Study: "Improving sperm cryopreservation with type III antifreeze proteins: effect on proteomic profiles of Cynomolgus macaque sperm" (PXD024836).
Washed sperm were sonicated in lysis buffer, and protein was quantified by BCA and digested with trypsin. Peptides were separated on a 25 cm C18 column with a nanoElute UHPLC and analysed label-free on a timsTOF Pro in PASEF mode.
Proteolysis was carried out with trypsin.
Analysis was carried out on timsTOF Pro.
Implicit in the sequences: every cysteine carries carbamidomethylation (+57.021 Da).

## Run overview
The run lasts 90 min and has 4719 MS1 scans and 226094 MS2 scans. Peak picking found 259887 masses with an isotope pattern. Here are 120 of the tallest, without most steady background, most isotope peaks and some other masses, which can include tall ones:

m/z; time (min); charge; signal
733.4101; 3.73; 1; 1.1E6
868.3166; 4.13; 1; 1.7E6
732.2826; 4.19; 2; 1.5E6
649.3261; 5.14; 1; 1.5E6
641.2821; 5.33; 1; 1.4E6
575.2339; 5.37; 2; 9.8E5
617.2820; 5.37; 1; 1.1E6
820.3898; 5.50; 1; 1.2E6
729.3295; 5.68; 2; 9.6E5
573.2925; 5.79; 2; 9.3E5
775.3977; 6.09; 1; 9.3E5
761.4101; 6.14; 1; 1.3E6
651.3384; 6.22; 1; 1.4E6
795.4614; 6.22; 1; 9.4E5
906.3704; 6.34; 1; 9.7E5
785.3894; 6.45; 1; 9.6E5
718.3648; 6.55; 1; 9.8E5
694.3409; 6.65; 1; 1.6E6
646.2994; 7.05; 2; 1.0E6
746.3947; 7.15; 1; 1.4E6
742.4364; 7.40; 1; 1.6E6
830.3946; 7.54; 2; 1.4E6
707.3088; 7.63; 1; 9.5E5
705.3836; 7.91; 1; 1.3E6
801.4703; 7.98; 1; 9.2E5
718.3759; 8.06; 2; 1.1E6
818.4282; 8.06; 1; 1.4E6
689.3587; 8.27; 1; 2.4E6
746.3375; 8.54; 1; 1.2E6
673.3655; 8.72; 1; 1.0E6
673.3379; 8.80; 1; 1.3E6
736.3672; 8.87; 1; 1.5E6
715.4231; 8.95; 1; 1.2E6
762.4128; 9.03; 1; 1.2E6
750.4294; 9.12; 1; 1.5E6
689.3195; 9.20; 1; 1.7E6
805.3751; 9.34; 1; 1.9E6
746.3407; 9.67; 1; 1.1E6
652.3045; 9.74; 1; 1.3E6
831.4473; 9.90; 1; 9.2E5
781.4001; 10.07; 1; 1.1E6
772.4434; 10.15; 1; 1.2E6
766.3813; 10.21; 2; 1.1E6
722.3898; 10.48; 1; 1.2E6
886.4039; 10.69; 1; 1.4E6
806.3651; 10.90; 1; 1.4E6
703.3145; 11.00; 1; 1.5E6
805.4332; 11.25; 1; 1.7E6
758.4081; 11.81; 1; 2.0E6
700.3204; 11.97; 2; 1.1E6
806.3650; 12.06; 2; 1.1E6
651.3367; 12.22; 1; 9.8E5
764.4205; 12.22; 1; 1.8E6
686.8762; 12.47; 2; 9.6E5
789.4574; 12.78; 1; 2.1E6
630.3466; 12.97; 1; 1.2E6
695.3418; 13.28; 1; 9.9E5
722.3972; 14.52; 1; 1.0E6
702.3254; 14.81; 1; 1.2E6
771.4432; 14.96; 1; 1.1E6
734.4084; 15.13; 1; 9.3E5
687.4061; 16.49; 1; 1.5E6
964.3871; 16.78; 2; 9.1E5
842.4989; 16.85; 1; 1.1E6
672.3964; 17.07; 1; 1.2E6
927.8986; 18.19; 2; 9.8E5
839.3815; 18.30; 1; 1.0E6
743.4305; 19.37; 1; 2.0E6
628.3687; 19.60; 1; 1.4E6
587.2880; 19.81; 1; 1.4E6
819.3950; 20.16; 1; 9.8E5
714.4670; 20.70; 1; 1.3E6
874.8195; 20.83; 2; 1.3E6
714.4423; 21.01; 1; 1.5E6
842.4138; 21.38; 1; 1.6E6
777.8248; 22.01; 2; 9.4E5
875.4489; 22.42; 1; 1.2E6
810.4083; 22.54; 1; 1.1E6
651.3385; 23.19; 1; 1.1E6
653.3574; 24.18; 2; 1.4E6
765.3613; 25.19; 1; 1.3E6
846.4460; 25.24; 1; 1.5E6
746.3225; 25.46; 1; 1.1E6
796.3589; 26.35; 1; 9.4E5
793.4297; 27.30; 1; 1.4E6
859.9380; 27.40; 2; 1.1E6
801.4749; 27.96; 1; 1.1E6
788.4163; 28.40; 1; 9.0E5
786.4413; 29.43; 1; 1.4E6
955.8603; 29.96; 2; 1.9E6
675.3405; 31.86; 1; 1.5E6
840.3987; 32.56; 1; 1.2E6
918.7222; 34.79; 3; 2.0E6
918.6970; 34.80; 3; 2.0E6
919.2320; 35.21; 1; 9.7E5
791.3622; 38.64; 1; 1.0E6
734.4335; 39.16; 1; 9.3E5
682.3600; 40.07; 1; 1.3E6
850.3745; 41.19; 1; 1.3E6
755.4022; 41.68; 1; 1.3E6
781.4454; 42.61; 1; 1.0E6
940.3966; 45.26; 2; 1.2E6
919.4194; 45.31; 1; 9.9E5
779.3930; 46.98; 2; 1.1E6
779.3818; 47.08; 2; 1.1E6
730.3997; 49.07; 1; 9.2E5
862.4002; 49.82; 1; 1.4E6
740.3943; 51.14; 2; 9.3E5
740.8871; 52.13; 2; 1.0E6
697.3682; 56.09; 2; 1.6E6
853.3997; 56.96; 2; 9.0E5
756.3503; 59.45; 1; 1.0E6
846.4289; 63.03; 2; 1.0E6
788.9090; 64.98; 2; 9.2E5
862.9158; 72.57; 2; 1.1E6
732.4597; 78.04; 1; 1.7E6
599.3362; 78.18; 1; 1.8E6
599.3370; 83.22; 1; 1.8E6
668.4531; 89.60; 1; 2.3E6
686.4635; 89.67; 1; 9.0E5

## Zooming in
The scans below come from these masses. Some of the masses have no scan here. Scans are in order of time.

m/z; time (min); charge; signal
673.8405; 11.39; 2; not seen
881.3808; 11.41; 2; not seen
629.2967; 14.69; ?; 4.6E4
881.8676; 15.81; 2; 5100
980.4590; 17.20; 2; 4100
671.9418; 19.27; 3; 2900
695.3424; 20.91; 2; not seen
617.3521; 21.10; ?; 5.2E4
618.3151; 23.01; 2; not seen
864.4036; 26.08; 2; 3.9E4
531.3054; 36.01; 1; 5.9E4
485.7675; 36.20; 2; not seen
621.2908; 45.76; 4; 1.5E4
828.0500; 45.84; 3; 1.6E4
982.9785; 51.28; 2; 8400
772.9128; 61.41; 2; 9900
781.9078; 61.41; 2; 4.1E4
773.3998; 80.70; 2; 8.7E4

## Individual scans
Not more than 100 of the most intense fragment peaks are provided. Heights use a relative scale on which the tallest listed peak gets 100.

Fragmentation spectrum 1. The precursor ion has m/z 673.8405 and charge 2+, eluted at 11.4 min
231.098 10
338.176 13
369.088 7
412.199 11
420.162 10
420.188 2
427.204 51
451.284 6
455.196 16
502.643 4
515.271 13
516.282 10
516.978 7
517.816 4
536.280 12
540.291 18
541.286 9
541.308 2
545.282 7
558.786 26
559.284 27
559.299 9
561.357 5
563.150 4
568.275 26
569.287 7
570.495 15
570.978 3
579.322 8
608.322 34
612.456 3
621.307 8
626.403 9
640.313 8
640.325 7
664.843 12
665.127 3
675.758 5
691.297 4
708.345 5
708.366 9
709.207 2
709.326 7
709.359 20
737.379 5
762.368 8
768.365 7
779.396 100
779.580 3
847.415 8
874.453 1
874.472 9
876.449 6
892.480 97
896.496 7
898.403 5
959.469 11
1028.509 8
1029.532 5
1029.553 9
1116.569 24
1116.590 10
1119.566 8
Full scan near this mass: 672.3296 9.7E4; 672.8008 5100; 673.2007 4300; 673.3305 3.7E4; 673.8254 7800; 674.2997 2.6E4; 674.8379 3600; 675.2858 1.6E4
Peak assignments: 579.32 = y4, 708.37 = y5, 779.40 = y6, 892.48 = y7, 1029.55 = y8, 515.27 = y8++, 1116.59 = y9, 558.79 = y9++, 608.32 = y10++, 455.20 = b4, 768.37 = b7, 762.37 = y6-NH3, 874.47 = y7-H2O, 621.31 = b6-H2O, 664.84 = precursor-H2O++, 559.28 = y9++ 13C
Rank 1: MVSHLAEEFKR
Assignment confidence: 0.99
Could also be: nothing close

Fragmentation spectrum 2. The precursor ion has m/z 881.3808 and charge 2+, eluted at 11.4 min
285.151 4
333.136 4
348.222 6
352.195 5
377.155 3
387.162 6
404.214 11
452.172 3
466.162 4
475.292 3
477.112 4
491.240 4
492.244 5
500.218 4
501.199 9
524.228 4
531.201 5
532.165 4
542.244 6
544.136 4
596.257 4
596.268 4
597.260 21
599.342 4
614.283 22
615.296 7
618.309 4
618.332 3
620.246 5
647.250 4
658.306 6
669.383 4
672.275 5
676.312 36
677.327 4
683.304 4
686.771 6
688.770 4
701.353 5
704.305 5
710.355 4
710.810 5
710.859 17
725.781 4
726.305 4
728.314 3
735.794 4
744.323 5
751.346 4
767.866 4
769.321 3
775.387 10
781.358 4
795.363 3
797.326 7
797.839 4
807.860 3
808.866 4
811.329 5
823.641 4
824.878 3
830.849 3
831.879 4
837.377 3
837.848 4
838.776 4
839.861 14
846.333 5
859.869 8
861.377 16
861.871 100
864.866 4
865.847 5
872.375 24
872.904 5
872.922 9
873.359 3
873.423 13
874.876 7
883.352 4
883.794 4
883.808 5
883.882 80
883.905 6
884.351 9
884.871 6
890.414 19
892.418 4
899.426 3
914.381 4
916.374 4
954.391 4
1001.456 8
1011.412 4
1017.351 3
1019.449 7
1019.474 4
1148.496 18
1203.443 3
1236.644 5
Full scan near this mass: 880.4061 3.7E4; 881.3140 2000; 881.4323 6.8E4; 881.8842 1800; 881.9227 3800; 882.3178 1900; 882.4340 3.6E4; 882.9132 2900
Peak assignments: 404.21 = y3, 491.24 = y4, 676.31 = y6, 775.39 = y7, 890.41 = y8, 1019.47 = y9, 1148.50 = y10, 387.16 = b4, 501.20 = b5, 614.28 = b6, 872.38 = b8, 658.31 = y6-H2O, 1001.46 = y9-H2O, 596.27 = b6-H2O, 597.26 = b6-NH3, 726.31 = b7-NH3, 285.15 = int. VGQ
Rank 1: NSGQNLEEDVGQSEQK
Assignment confidence: 0.90
Could also be: nothing close

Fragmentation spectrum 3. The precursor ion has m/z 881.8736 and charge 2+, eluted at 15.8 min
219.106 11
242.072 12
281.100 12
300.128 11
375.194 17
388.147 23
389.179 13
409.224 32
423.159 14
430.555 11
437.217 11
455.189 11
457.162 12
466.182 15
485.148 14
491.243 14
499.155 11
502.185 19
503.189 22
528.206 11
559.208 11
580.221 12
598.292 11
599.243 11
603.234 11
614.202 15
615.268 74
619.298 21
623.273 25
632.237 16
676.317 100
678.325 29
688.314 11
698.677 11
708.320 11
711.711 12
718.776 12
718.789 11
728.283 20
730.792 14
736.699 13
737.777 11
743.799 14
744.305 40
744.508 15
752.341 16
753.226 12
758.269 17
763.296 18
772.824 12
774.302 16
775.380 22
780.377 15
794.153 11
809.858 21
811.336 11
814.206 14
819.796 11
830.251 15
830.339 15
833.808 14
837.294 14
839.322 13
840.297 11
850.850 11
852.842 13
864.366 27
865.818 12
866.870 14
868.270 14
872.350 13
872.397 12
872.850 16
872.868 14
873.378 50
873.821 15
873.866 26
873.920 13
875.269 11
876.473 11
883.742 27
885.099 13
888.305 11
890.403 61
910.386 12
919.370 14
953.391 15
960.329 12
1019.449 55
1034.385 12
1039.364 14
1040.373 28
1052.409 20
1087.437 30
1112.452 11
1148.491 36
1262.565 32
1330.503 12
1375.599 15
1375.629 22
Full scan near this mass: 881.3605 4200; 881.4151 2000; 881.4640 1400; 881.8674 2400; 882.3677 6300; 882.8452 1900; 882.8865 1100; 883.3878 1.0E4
Against scan 2, this peptide measures about 0.99 Da heavier. Recurring here: that scan's y4, y6, y7, y8 and y10. Shifted by that mass: scan 2's b4 to 388.15, b5 to 502.19, b6 to 615.27.
Peak assignments: 491.24 = y4, 619.30 = y5, 676.32 = y6, 775.38 = y7, 890.40 = y8, 1019.45 = y9, 1148.49 = y10, 1375.63 = y12, 688.31 = y12++, 752.34 = y13++, 388.15 = b4, 502.19 = b5, 615.27 = b6, 744.31 = b7, 1087.44 = b10, 872.40 = y8-H2O, 242.07 = b3-H2O, 485.15 = b5-NH3, 872.87 = precursor-H2O++, 873.38 = precursor-NH3++, 300.13 = int. GQN
Rank 1: N[Deamidated]SGQNLEEDVGQSEQK
Assignment confidence: 0.90
Could also be: nothing close

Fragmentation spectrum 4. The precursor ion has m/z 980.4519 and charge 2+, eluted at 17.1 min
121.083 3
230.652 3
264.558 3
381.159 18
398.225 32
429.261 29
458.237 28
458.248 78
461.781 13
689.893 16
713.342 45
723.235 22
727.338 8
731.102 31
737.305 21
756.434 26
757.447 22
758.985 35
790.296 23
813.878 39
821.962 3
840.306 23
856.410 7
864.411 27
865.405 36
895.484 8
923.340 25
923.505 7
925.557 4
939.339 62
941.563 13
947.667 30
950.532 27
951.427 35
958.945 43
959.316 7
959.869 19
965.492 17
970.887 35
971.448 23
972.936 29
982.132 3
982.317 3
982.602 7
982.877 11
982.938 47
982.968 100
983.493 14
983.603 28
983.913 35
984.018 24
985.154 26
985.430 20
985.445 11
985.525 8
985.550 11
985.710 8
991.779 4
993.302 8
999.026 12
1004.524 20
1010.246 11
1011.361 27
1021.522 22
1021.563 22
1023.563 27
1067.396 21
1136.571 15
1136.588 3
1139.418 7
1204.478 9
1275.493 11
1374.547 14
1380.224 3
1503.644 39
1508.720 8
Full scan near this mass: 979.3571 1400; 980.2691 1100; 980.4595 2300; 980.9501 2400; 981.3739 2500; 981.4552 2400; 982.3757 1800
Peak assignments: 458.25 = y3, 756.43 = y6, 950.53 = y8, 1021.56 = y9, 1136.59 = y10, 813.88 = y14++, 864.41 = y15++, 939.34 = b8, 1067.40 = b10, 1204.48 = b11, 1275.49 = b12, 1374.55 = b13, 1004.52 = y9-NH3, 1508.72 = y13-NH3, 971.45 = precursor-H2O++
Rank 1: TMTTTCQDAGHAVKPWR
Assignment confidence: 0.99
Could also be: nothing close

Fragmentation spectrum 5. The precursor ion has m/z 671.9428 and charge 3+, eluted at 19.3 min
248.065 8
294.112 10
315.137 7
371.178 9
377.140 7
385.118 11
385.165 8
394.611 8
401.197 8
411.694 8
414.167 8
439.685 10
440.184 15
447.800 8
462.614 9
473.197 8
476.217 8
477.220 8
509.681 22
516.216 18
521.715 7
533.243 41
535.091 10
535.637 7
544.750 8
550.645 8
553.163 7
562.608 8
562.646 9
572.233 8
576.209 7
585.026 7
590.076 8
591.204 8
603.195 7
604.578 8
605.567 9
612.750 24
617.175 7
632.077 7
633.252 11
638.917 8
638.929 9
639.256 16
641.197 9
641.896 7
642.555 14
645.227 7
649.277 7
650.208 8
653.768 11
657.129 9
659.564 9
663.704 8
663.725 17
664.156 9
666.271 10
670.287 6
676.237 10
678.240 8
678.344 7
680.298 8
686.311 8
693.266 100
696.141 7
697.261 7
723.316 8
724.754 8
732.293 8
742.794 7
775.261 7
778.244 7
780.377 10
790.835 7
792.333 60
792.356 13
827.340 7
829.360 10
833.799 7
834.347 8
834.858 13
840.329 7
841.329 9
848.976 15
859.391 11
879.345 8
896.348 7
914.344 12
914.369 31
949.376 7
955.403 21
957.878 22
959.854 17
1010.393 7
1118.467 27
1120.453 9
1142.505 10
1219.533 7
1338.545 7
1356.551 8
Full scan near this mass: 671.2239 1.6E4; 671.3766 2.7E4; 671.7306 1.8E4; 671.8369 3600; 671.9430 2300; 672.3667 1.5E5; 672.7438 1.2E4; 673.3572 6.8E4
Peak assignments: 476.22 = y3, 533.24 = y4, 693.27 = y5, 792.33 = y6, 955.40 = y7, 1118.47 = y8, 1219.53 = y9, 1356.55 = y10, 790.84 = y12++, 834.35 = y13++, 914.37 = y14++, 957.88 = y15++, 896.35 = b8, 516.22 = y4-NH3, 676.24 = y5-NH3, 1338.55 = y10-H2O, 670.29 = y10-NH3++, 949.38 = y15-NH3++, 439.69 = b8-H2O++, 732.29 = b12-H2O++, 666.27 = precursor-NH3+++
Rank 1: VSCSHSHTYYVCGWDR
Assignment confidence: 0.99
Could also be: nothing close

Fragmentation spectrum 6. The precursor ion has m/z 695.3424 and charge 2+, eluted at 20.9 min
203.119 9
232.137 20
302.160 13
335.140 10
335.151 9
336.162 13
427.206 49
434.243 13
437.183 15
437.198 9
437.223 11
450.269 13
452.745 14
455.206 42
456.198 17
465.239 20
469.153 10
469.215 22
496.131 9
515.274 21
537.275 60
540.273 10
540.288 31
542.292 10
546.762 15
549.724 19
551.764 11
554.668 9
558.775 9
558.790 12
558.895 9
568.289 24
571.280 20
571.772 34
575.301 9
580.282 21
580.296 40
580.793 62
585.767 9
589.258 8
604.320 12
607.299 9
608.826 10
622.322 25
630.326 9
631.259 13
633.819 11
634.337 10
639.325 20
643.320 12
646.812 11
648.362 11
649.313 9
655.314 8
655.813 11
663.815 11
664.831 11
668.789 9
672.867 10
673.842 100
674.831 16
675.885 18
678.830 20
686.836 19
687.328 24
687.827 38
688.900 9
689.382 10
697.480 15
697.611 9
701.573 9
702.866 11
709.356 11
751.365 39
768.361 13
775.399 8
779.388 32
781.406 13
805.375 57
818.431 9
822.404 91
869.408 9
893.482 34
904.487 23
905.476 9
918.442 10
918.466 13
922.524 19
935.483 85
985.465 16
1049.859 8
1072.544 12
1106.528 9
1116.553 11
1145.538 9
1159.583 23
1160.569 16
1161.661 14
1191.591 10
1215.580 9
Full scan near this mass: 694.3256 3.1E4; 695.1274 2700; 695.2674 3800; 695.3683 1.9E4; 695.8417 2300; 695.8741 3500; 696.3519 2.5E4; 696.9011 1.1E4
Against scan 1, the neutral mass is about 43.00 Da heavier. Recurring here: that scan's b4 and b7. Shifted by that mass: scan 1's y4 to 622.32, y5 to 751.37, y6 to 822.40, y7 to 935.48, y8 to 1072.54.
Peak assignments: 622.32 = y4, 751.37 = y5, 822.40 = y6, 935.48 = y7, 1072.54 = y8, 1159.58 = y9, 580.30 = y9++, 455.21 = b4, 568.29 = b5, 639.33 = b6, 768.36 = b7, 1215.58 = b10, 604.32 = y4-H2O, 805.38 = y6-NH3, 918.47 = y7-NH3, 571.28 = y9-H2O++, 571.77 = y9-NH3++, 437.20 = b4-H2O, 203.12 = a2, 686.84 = precursor-NH3++
Rank 1: MVSHLAEEFK[Carbamyl]R
Assignment confidence: 0.85
Could also be: nothing close

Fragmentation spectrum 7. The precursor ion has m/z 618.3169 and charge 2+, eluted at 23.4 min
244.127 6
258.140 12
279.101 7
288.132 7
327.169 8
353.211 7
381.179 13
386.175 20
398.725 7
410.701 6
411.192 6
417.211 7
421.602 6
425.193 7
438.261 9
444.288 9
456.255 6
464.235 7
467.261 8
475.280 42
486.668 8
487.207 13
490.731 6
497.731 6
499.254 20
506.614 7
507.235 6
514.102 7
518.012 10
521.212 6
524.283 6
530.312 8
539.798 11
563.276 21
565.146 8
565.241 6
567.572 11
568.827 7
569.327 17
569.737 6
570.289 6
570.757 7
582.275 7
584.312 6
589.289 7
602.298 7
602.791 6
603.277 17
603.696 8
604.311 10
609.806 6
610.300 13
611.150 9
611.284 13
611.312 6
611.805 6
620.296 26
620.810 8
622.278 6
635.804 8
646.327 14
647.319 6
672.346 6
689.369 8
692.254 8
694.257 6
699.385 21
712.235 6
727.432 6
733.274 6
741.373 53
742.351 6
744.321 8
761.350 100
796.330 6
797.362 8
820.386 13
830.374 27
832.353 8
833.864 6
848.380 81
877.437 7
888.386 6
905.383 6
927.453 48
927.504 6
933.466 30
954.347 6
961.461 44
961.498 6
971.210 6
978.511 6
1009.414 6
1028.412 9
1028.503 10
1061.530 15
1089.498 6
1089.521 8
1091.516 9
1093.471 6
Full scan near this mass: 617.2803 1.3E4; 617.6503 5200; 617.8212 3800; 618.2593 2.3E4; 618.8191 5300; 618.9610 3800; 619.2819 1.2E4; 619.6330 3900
Peak assignments: 475.28 = y4, 386.18 = b3, 499.25 = b4, 646.33 = b5, 761.35 = b6, 381.18 = b6++, 848.38 = b7, 961.46 = b8, 1089.52 = b9, 258.14 = y2-NH3, 417.21 = y7-NH3++, 1061.53 = y9-H2O, 744.32 = b6-NH3, 830.37 = b7-H2O, 820.39 = a7, 933.47 = a8, 609.81 = precursor-NH3++
Rank 1: RNDIFDSLQK
Assignment confidence: 0.99
Could also be: nothing close

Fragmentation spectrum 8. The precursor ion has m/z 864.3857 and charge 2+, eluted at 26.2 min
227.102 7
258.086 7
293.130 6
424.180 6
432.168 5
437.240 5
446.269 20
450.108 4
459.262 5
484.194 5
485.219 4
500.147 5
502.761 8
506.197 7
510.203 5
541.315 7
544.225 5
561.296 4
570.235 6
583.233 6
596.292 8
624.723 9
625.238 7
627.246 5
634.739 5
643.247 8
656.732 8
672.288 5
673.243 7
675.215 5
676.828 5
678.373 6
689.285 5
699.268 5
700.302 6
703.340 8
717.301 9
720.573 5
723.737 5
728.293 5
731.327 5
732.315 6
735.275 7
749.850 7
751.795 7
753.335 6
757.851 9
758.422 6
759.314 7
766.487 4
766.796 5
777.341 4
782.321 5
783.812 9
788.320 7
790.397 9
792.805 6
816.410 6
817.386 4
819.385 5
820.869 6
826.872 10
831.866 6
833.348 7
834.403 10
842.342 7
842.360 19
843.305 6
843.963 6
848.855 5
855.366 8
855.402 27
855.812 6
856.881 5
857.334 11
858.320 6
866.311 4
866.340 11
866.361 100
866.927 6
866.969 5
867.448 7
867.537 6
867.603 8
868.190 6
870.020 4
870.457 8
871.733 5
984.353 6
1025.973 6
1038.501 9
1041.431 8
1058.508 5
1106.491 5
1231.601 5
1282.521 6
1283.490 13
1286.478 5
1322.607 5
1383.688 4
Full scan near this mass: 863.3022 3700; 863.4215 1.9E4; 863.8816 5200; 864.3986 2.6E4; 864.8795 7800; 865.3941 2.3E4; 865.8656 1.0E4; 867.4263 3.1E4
Peak assignments: 446.27 = y4, 561.30 = y5, 790.40 = y8, 432.17 = b3, 1282.52 = b11, 777.34 = b14++, 675.22 = b5-NH3, 855.40 = precursor-H2O++
Rank 1: CRDEMFVTAGN[Deamidated]GTIR
Assignment confidence: 0.45
Could also be: nothing close

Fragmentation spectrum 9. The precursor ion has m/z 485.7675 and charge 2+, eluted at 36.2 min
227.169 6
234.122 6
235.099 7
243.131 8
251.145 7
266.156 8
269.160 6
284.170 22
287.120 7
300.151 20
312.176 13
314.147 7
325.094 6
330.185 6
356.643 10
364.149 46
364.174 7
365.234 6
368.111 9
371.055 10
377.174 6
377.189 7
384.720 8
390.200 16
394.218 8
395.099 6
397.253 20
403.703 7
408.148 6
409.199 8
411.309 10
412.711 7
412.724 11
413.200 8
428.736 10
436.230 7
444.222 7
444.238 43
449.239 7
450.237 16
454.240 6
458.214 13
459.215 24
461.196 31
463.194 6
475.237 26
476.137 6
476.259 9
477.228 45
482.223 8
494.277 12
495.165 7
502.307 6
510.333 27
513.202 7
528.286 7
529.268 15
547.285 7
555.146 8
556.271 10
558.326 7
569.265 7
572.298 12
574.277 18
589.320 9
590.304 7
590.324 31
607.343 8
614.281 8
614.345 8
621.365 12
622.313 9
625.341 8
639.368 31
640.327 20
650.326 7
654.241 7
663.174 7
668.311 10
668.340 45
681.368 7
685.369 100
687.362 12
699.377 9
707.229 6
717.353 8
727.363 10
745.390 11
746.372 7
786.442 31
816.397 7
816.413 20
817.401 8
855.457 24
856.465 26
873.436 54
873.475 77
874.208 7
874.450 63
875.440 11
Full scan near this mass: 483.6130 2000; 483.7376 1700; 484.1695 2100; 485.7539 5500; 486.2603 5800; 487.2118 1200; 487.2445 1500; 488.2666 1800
Peak assignments: 284.17 = y2, 397.25 = y3, 510.33 = y4, 639.37 = y5, 786.44 = y6, 873.48 = y7, 461.20 = b4, 574.28 = b5, 687.36 = b6, 412.71 = b7++, 266.16 = y2-H2O, 621.37 = y5-H2O, 384.72 = y6-H2O++, 855.46 = y7-H2O, 428.74 = y7-NH3++, 314.15 = b3-H2O, 556.27 = b5-H2O, 403.70 = b7-H2O++, 364.15 = int. SFE, 390.20 = int. FEL, 477.23 = int. SFEL, 856.47 = y7-H2O 13C
Rank 1: PSFELLHK
Assignment confidence: 0.99
Could also be: nothing close

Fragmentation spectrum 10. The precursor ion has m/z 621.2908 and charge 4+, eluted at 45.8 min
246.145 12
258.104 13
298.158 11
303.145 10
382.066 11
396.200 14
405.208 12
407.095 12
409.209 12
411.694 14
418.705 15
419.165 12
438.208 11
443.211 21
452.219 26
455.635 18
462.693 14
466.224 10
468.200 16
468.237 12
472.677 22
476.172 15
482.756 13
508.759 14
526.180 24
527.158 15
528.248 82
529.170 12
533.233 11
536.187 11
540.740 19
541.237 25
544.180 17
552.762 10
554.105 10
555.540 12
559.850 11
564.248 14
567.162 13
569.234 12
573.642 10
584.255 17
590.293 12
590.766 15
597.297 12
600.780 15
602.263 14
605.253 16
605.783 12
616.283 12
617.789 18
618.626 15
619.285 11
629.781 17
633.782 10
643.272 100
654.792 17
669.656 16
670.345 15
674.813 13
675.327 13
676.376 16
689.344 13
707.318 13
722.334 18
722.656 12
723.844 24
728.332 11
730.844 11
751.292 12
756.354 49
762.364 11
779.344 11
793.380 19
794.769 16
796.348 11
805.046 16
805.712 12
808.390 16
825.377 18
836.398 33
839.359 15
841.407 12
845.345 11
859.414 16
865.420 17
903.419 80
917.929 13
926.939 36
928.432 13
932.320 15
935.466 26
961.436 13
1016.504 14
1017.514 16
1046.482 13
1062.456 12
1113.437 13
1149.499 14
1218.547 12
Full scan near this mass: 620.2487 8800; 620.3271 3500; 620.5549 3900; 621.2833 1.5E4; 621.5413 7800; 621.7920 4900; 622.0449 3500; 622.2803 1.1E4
Peak assignments: 528.25 = y4, 643.27 = y5, 756.35 = y6, 903.42 = y7, 452.22 = y7++, 1016.50 = y8, 508.76 = y8++, 1218.55 = y10, 730.84 = y12++, 926.94 = y16++, 728.33 = y19+++, 1046.48 = b19++, 443.21 = y7-H2O++, 600.78 = y10-H2O++, 722.33 = y12-NH3++, 917.93 = y16-H2O++, 468.20 = int. CGIH, 1017.51 = y8 13C
Rank 1: AEVCGIHTGPLEDSLFLDHSER
Assignment confidence: 0.90
Could also be: nothing close

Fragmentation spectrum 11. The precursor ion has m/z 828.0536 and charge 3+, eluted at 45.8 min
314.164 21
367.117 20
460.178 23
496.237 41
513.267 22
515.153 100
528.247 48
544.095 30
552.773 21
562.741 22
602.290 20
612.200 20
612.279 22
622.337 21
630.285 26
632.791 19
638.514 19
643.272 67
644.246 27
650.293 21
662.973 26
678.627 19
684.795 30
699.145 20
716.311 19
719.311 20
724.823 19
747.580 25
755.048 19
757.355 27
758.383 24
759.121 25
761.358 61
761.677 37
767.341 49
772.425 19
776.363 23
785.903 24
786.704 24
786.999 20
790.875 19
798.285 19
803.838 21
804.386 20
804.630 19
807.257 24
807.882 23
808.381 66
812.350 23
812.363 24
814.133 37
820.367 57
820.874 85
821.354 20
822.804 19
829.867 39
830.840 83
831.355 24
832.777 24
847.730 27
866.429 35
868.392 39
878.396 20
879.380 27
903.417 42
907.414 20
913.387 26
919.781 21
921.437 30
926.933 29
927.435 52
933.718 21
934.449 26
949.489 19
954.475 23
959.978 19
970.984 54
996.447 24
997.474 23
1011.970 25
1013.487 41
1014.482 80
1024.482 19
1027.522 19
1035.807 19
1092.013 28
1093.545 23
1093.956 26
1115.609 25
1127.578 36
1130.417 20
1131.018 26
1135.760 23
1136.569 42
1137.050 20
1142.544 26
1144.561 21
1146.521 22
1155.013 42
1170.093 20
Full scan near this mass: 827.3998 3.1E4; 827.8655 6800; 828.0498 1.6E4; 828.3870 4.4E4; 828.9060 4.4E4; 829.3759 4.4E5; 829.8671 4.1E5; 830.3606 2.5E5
Same neutral mass as scan 10, in a different charge state and at about the same time. Recurring here: scan 10's y4, y5, y7 and y16++.
Peak assignments: 528.25 = y4, 643.27 = y5, 903.42 = y7, 807.88 = y14++, 926.93 = y16++, 1092.01 = y19++, 761.36 = y20+++, 460.18 = b4, 630.29 = b6, 767.34 = b7, 868.39 = b8, 632.79 = b12++, 612.28 = b6-H2O, 724.82 = b14-H2O++, 602.29 = a6, 927.44 = y16++ 13C
Rank 1: AEVCGIHTGPLEDSLFLDHSER
Assignment confidence: 0.90
Could also be: nothing close

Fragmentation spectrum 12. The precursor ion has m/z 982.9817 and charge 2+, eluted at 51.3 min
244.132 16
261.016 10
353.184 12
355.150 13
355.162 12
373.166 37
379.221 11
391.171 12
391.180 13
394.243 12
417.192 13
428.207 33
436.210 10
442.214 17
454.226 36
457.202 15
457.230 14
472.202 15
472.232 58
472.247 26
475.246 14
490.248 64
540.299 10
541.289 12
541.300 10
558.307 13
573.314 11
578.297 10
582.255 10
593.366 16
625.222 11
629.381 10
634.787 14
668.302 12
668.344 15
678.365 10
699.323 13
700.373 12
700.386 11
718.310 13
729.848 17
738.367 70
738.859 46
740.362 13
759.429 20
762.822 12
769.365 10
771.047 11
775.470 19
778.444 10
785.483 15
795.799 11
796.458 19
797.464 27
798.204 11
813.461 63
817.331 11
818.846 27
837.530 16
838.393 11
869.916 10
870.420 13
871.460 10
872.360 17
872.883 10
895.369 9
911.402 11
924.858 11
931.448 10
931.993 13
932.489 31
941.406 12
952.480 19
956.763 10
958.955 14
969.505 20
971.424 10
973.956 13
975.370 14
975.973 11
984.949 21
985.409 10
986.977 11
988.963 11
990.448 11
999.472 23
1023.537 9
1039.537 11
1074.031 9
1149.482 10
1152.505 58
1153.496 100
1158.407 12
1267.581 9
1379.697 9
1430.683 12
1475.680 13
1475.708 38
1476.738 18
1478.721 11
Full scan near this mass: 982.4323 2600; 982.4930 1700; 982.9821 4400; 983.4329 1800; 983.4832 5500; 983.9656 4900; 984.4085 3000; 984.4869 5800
Peak assignments: 457.20 = y4, 941.41 = y8, 1152.51 = y10, 1475.71 = y13, 738.37 = y13++, 391.18 = b4, 490.25 = b5, 700.39 = b7, 813.46 = b8, 729.85 = y13-NH3++, 373.17 = b4-H2O, 472.23 = b5-H2O
Rank 1: TTTSVPLLPNNCPLDVSH
Assignment confidence: 0.65
Could also be: nothing close

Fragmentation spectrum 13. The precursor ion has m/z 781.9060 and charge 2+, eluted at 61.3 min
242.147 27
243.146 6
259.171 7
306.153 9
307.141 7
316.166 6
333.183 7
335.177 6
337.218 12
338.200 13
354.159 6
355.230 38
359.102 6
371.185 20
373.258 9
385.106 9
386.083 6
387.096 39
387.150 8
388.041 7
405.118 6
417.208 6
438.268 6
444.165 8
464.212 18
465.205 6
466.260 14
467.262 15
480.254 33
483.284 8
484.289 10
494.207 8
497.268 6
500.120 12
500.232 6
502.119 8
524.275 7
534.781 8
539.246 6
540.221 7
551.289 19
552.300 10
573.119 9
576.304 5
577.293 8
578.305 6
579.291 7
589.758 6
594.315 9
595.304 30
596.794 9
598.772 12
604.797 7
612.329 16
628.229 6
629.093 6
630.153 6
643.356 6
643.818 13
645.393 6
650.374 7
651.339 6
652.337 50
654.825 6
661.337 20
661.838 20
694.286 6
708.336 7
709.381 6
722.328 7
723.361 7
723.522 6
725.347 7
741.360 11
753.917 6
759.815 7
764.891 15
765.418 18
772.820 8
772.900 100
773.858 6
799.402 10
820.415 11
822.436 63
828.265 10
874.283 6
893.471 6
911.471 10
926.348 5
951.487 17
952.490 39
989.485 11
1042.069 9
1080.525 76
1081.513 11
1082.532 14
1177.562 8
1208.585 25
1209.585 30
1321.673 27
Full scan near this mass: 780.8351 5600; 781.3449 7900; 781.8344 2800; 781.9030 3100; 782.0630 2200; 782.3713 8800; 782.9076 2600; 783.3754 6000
Peak assignments: 333.18 = y2, 480.25 = y3, 551.29 = y4, 652.34 = y5, 765.42 = y6, 822.44 = y7, 951.49 = y8, 1080.53 = y9, 1208.59 = y10, 604.80 = y10++, 1321.67 = y11, 661.34 = y11++, 242.15 = b2, 355.23 = b3, 483.28 = b4, 612.33 = b5, 741.36 = b6, 911.47 = b8, 316.17 = y2-NH3, 337.22 = b3-H2O, 338.20 = b3-NH3, 466.26 = b4-NH3, 594.32 = b5-H2O, 595.30 = b5-NH3, 723.36 = b6-H2O, 893.47 = b8-H2O, 772.90 = precursor-H2O++, 371.19 = int. LQE, 444.17 = int. QEEG, 500.23 = int. LQEE, 661.84 = y11++ 13C, 1209.59 = y10 13C
Rank 1: QILQEEGLTAFWK
Assignment confidence: 0.99
Could also be: nothing close

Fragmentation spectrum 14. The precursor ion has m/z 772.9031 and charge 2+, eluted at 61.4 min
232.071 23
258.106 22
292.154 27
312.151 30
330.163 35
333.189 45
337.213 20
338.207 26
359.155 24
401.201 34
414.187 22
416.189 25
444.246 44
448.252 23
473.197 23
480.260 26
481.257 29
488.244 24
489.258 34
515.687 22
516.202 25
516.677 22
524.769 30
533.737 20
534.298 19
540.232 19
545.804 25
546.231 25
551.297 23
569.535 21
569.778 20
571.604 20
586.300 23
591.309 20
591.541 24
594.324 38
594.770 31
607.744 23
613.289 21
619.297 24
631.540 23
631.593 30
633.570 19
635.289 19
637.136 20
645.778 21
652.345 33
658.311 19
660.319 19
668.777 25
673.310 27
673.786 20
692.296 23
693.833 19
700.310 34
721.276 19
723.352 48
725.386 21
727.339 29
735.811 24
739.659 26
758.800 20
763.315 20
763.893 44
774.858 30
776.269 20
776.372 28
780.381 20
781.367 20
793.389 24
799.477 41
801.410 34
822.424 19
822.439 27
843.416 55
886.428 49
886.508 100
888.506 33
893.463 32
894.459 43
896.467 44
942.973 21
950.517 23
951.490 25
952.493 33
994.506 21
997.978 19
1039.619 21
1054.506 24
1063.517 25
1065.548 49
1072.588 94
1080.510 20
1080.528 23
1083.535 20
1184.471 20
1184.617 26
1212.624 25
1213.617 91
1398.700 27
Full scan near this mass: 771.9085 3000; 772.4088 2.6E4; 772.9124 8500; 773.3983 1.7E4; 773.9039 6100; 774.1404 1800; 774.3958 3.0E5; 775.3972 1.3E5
Peak assignments: nothing assigned
Rank 1: none found

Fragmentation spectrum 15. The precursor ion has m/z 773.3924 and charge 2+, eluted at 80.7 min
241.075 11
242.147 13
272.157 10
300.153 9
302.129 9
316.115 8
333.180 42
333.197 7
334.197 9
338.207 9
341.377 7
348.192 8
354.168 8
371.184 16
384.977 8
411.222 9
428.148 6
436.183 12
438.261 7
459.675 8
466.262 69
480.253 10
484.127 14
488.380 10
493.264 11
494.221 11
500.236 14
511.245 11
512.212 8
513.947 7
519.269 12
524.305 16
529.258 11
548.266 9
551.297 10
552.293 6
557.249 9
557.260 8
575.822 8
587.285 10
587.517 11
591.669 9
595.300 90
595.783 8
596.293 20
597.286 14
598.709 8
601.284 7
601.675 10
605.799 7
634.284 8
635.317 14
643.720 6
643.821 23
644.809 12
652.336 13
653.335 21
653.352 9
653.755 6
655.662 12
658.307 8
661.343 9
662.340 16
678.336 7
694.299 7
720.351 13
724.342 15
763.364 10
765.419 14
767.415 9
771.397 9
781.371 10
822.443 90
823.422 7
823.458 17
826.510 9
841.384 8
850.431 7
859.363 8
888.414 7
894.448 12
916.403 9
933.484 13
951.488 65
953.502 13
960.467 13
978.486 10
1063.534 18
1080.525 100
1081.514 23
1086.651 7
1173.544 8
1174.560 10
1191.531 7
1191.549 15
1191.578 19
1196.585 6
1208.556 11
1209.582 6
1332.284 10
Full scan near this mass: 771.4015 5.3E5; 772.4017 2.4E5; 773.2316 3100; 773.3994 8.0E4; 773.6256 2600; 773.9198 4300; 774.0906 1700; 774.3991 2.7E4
Compared with scan 13, this peptide measures about 17.03 Da lighter. Recurring here: scan 13's y3, y4, y5, y6, y7, y8, y9 and y11++. Moved by the same mass: that scan's b3 to 338.21, b4 to 466.26, b5 to 595.30, b6 to 724.34, b8 to 894.45.
Peak assignments: 333.20 = y2, 480.25 = y3, 551.30 = y4, 652.34 = y5, 765.42 = y6, 822.44 = y7, 951.49 = y8, 1080.53 = y9, 661.34 = y11++, 338.21 = b3, 466.26 = b4, 595.30 = b5, 724.34 = b6, 781.37 = b7, 894.45 = b8, 635.32 = y5-NH3, 933.48 = y8-H2O, 1191.58 = y10-NH3, 595.78 = y10-H2O++, 596.29 = y10-NH3++, 763.36 = b7-H2O, 978.49 = b9-NH3, 1196.59 = b11-NH3, 242.15 = int. LQ, 272.16 = int. GLT, 300.15 = int. EGL
Rank 1: [Gln->pyro-Glu]-QILQEEGLTAFWK
Assignment confidence: 0.99
Could also be: nothing close

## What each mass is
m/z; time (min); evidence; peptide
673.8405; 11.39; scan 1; MVSHLAEEFKR
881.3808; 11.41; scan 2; NSGQNLEEDVGQSEQK
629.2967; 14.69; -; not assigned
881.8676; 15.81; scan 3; N[Deamidated]SGQNLEEDVGQSEQK
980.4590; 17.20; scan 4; TMTTTCQDAGHAVKPWR
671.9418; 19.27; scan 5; VSCSHSHTYYVCGWDR
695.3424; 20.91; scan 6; MVSHLAEEFK[Carbamyl]R
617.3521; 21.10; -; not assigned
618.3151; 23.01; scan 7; RNDIFDSLQK
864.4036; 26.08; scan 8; CRDEMFVTAGN[Deamidated]GTIR (only a guess)
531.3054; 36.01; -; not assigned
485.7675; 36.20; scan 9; PSFELLHK
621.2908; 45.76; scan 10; AEVCGIHTGPLEDSLFLDHSER
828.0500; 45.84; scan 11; AEVCGIHTGPLEDSLFLDHSER
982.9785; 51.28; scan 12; TTTSVPLLPNNCPLDVSH (uncertain)
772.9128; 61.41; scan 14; not assigned
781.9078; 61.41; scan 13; QILQEEGLTAFWK
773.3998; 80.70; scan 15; [Gln->pyro-Glu]-QILQEEGLTAFWK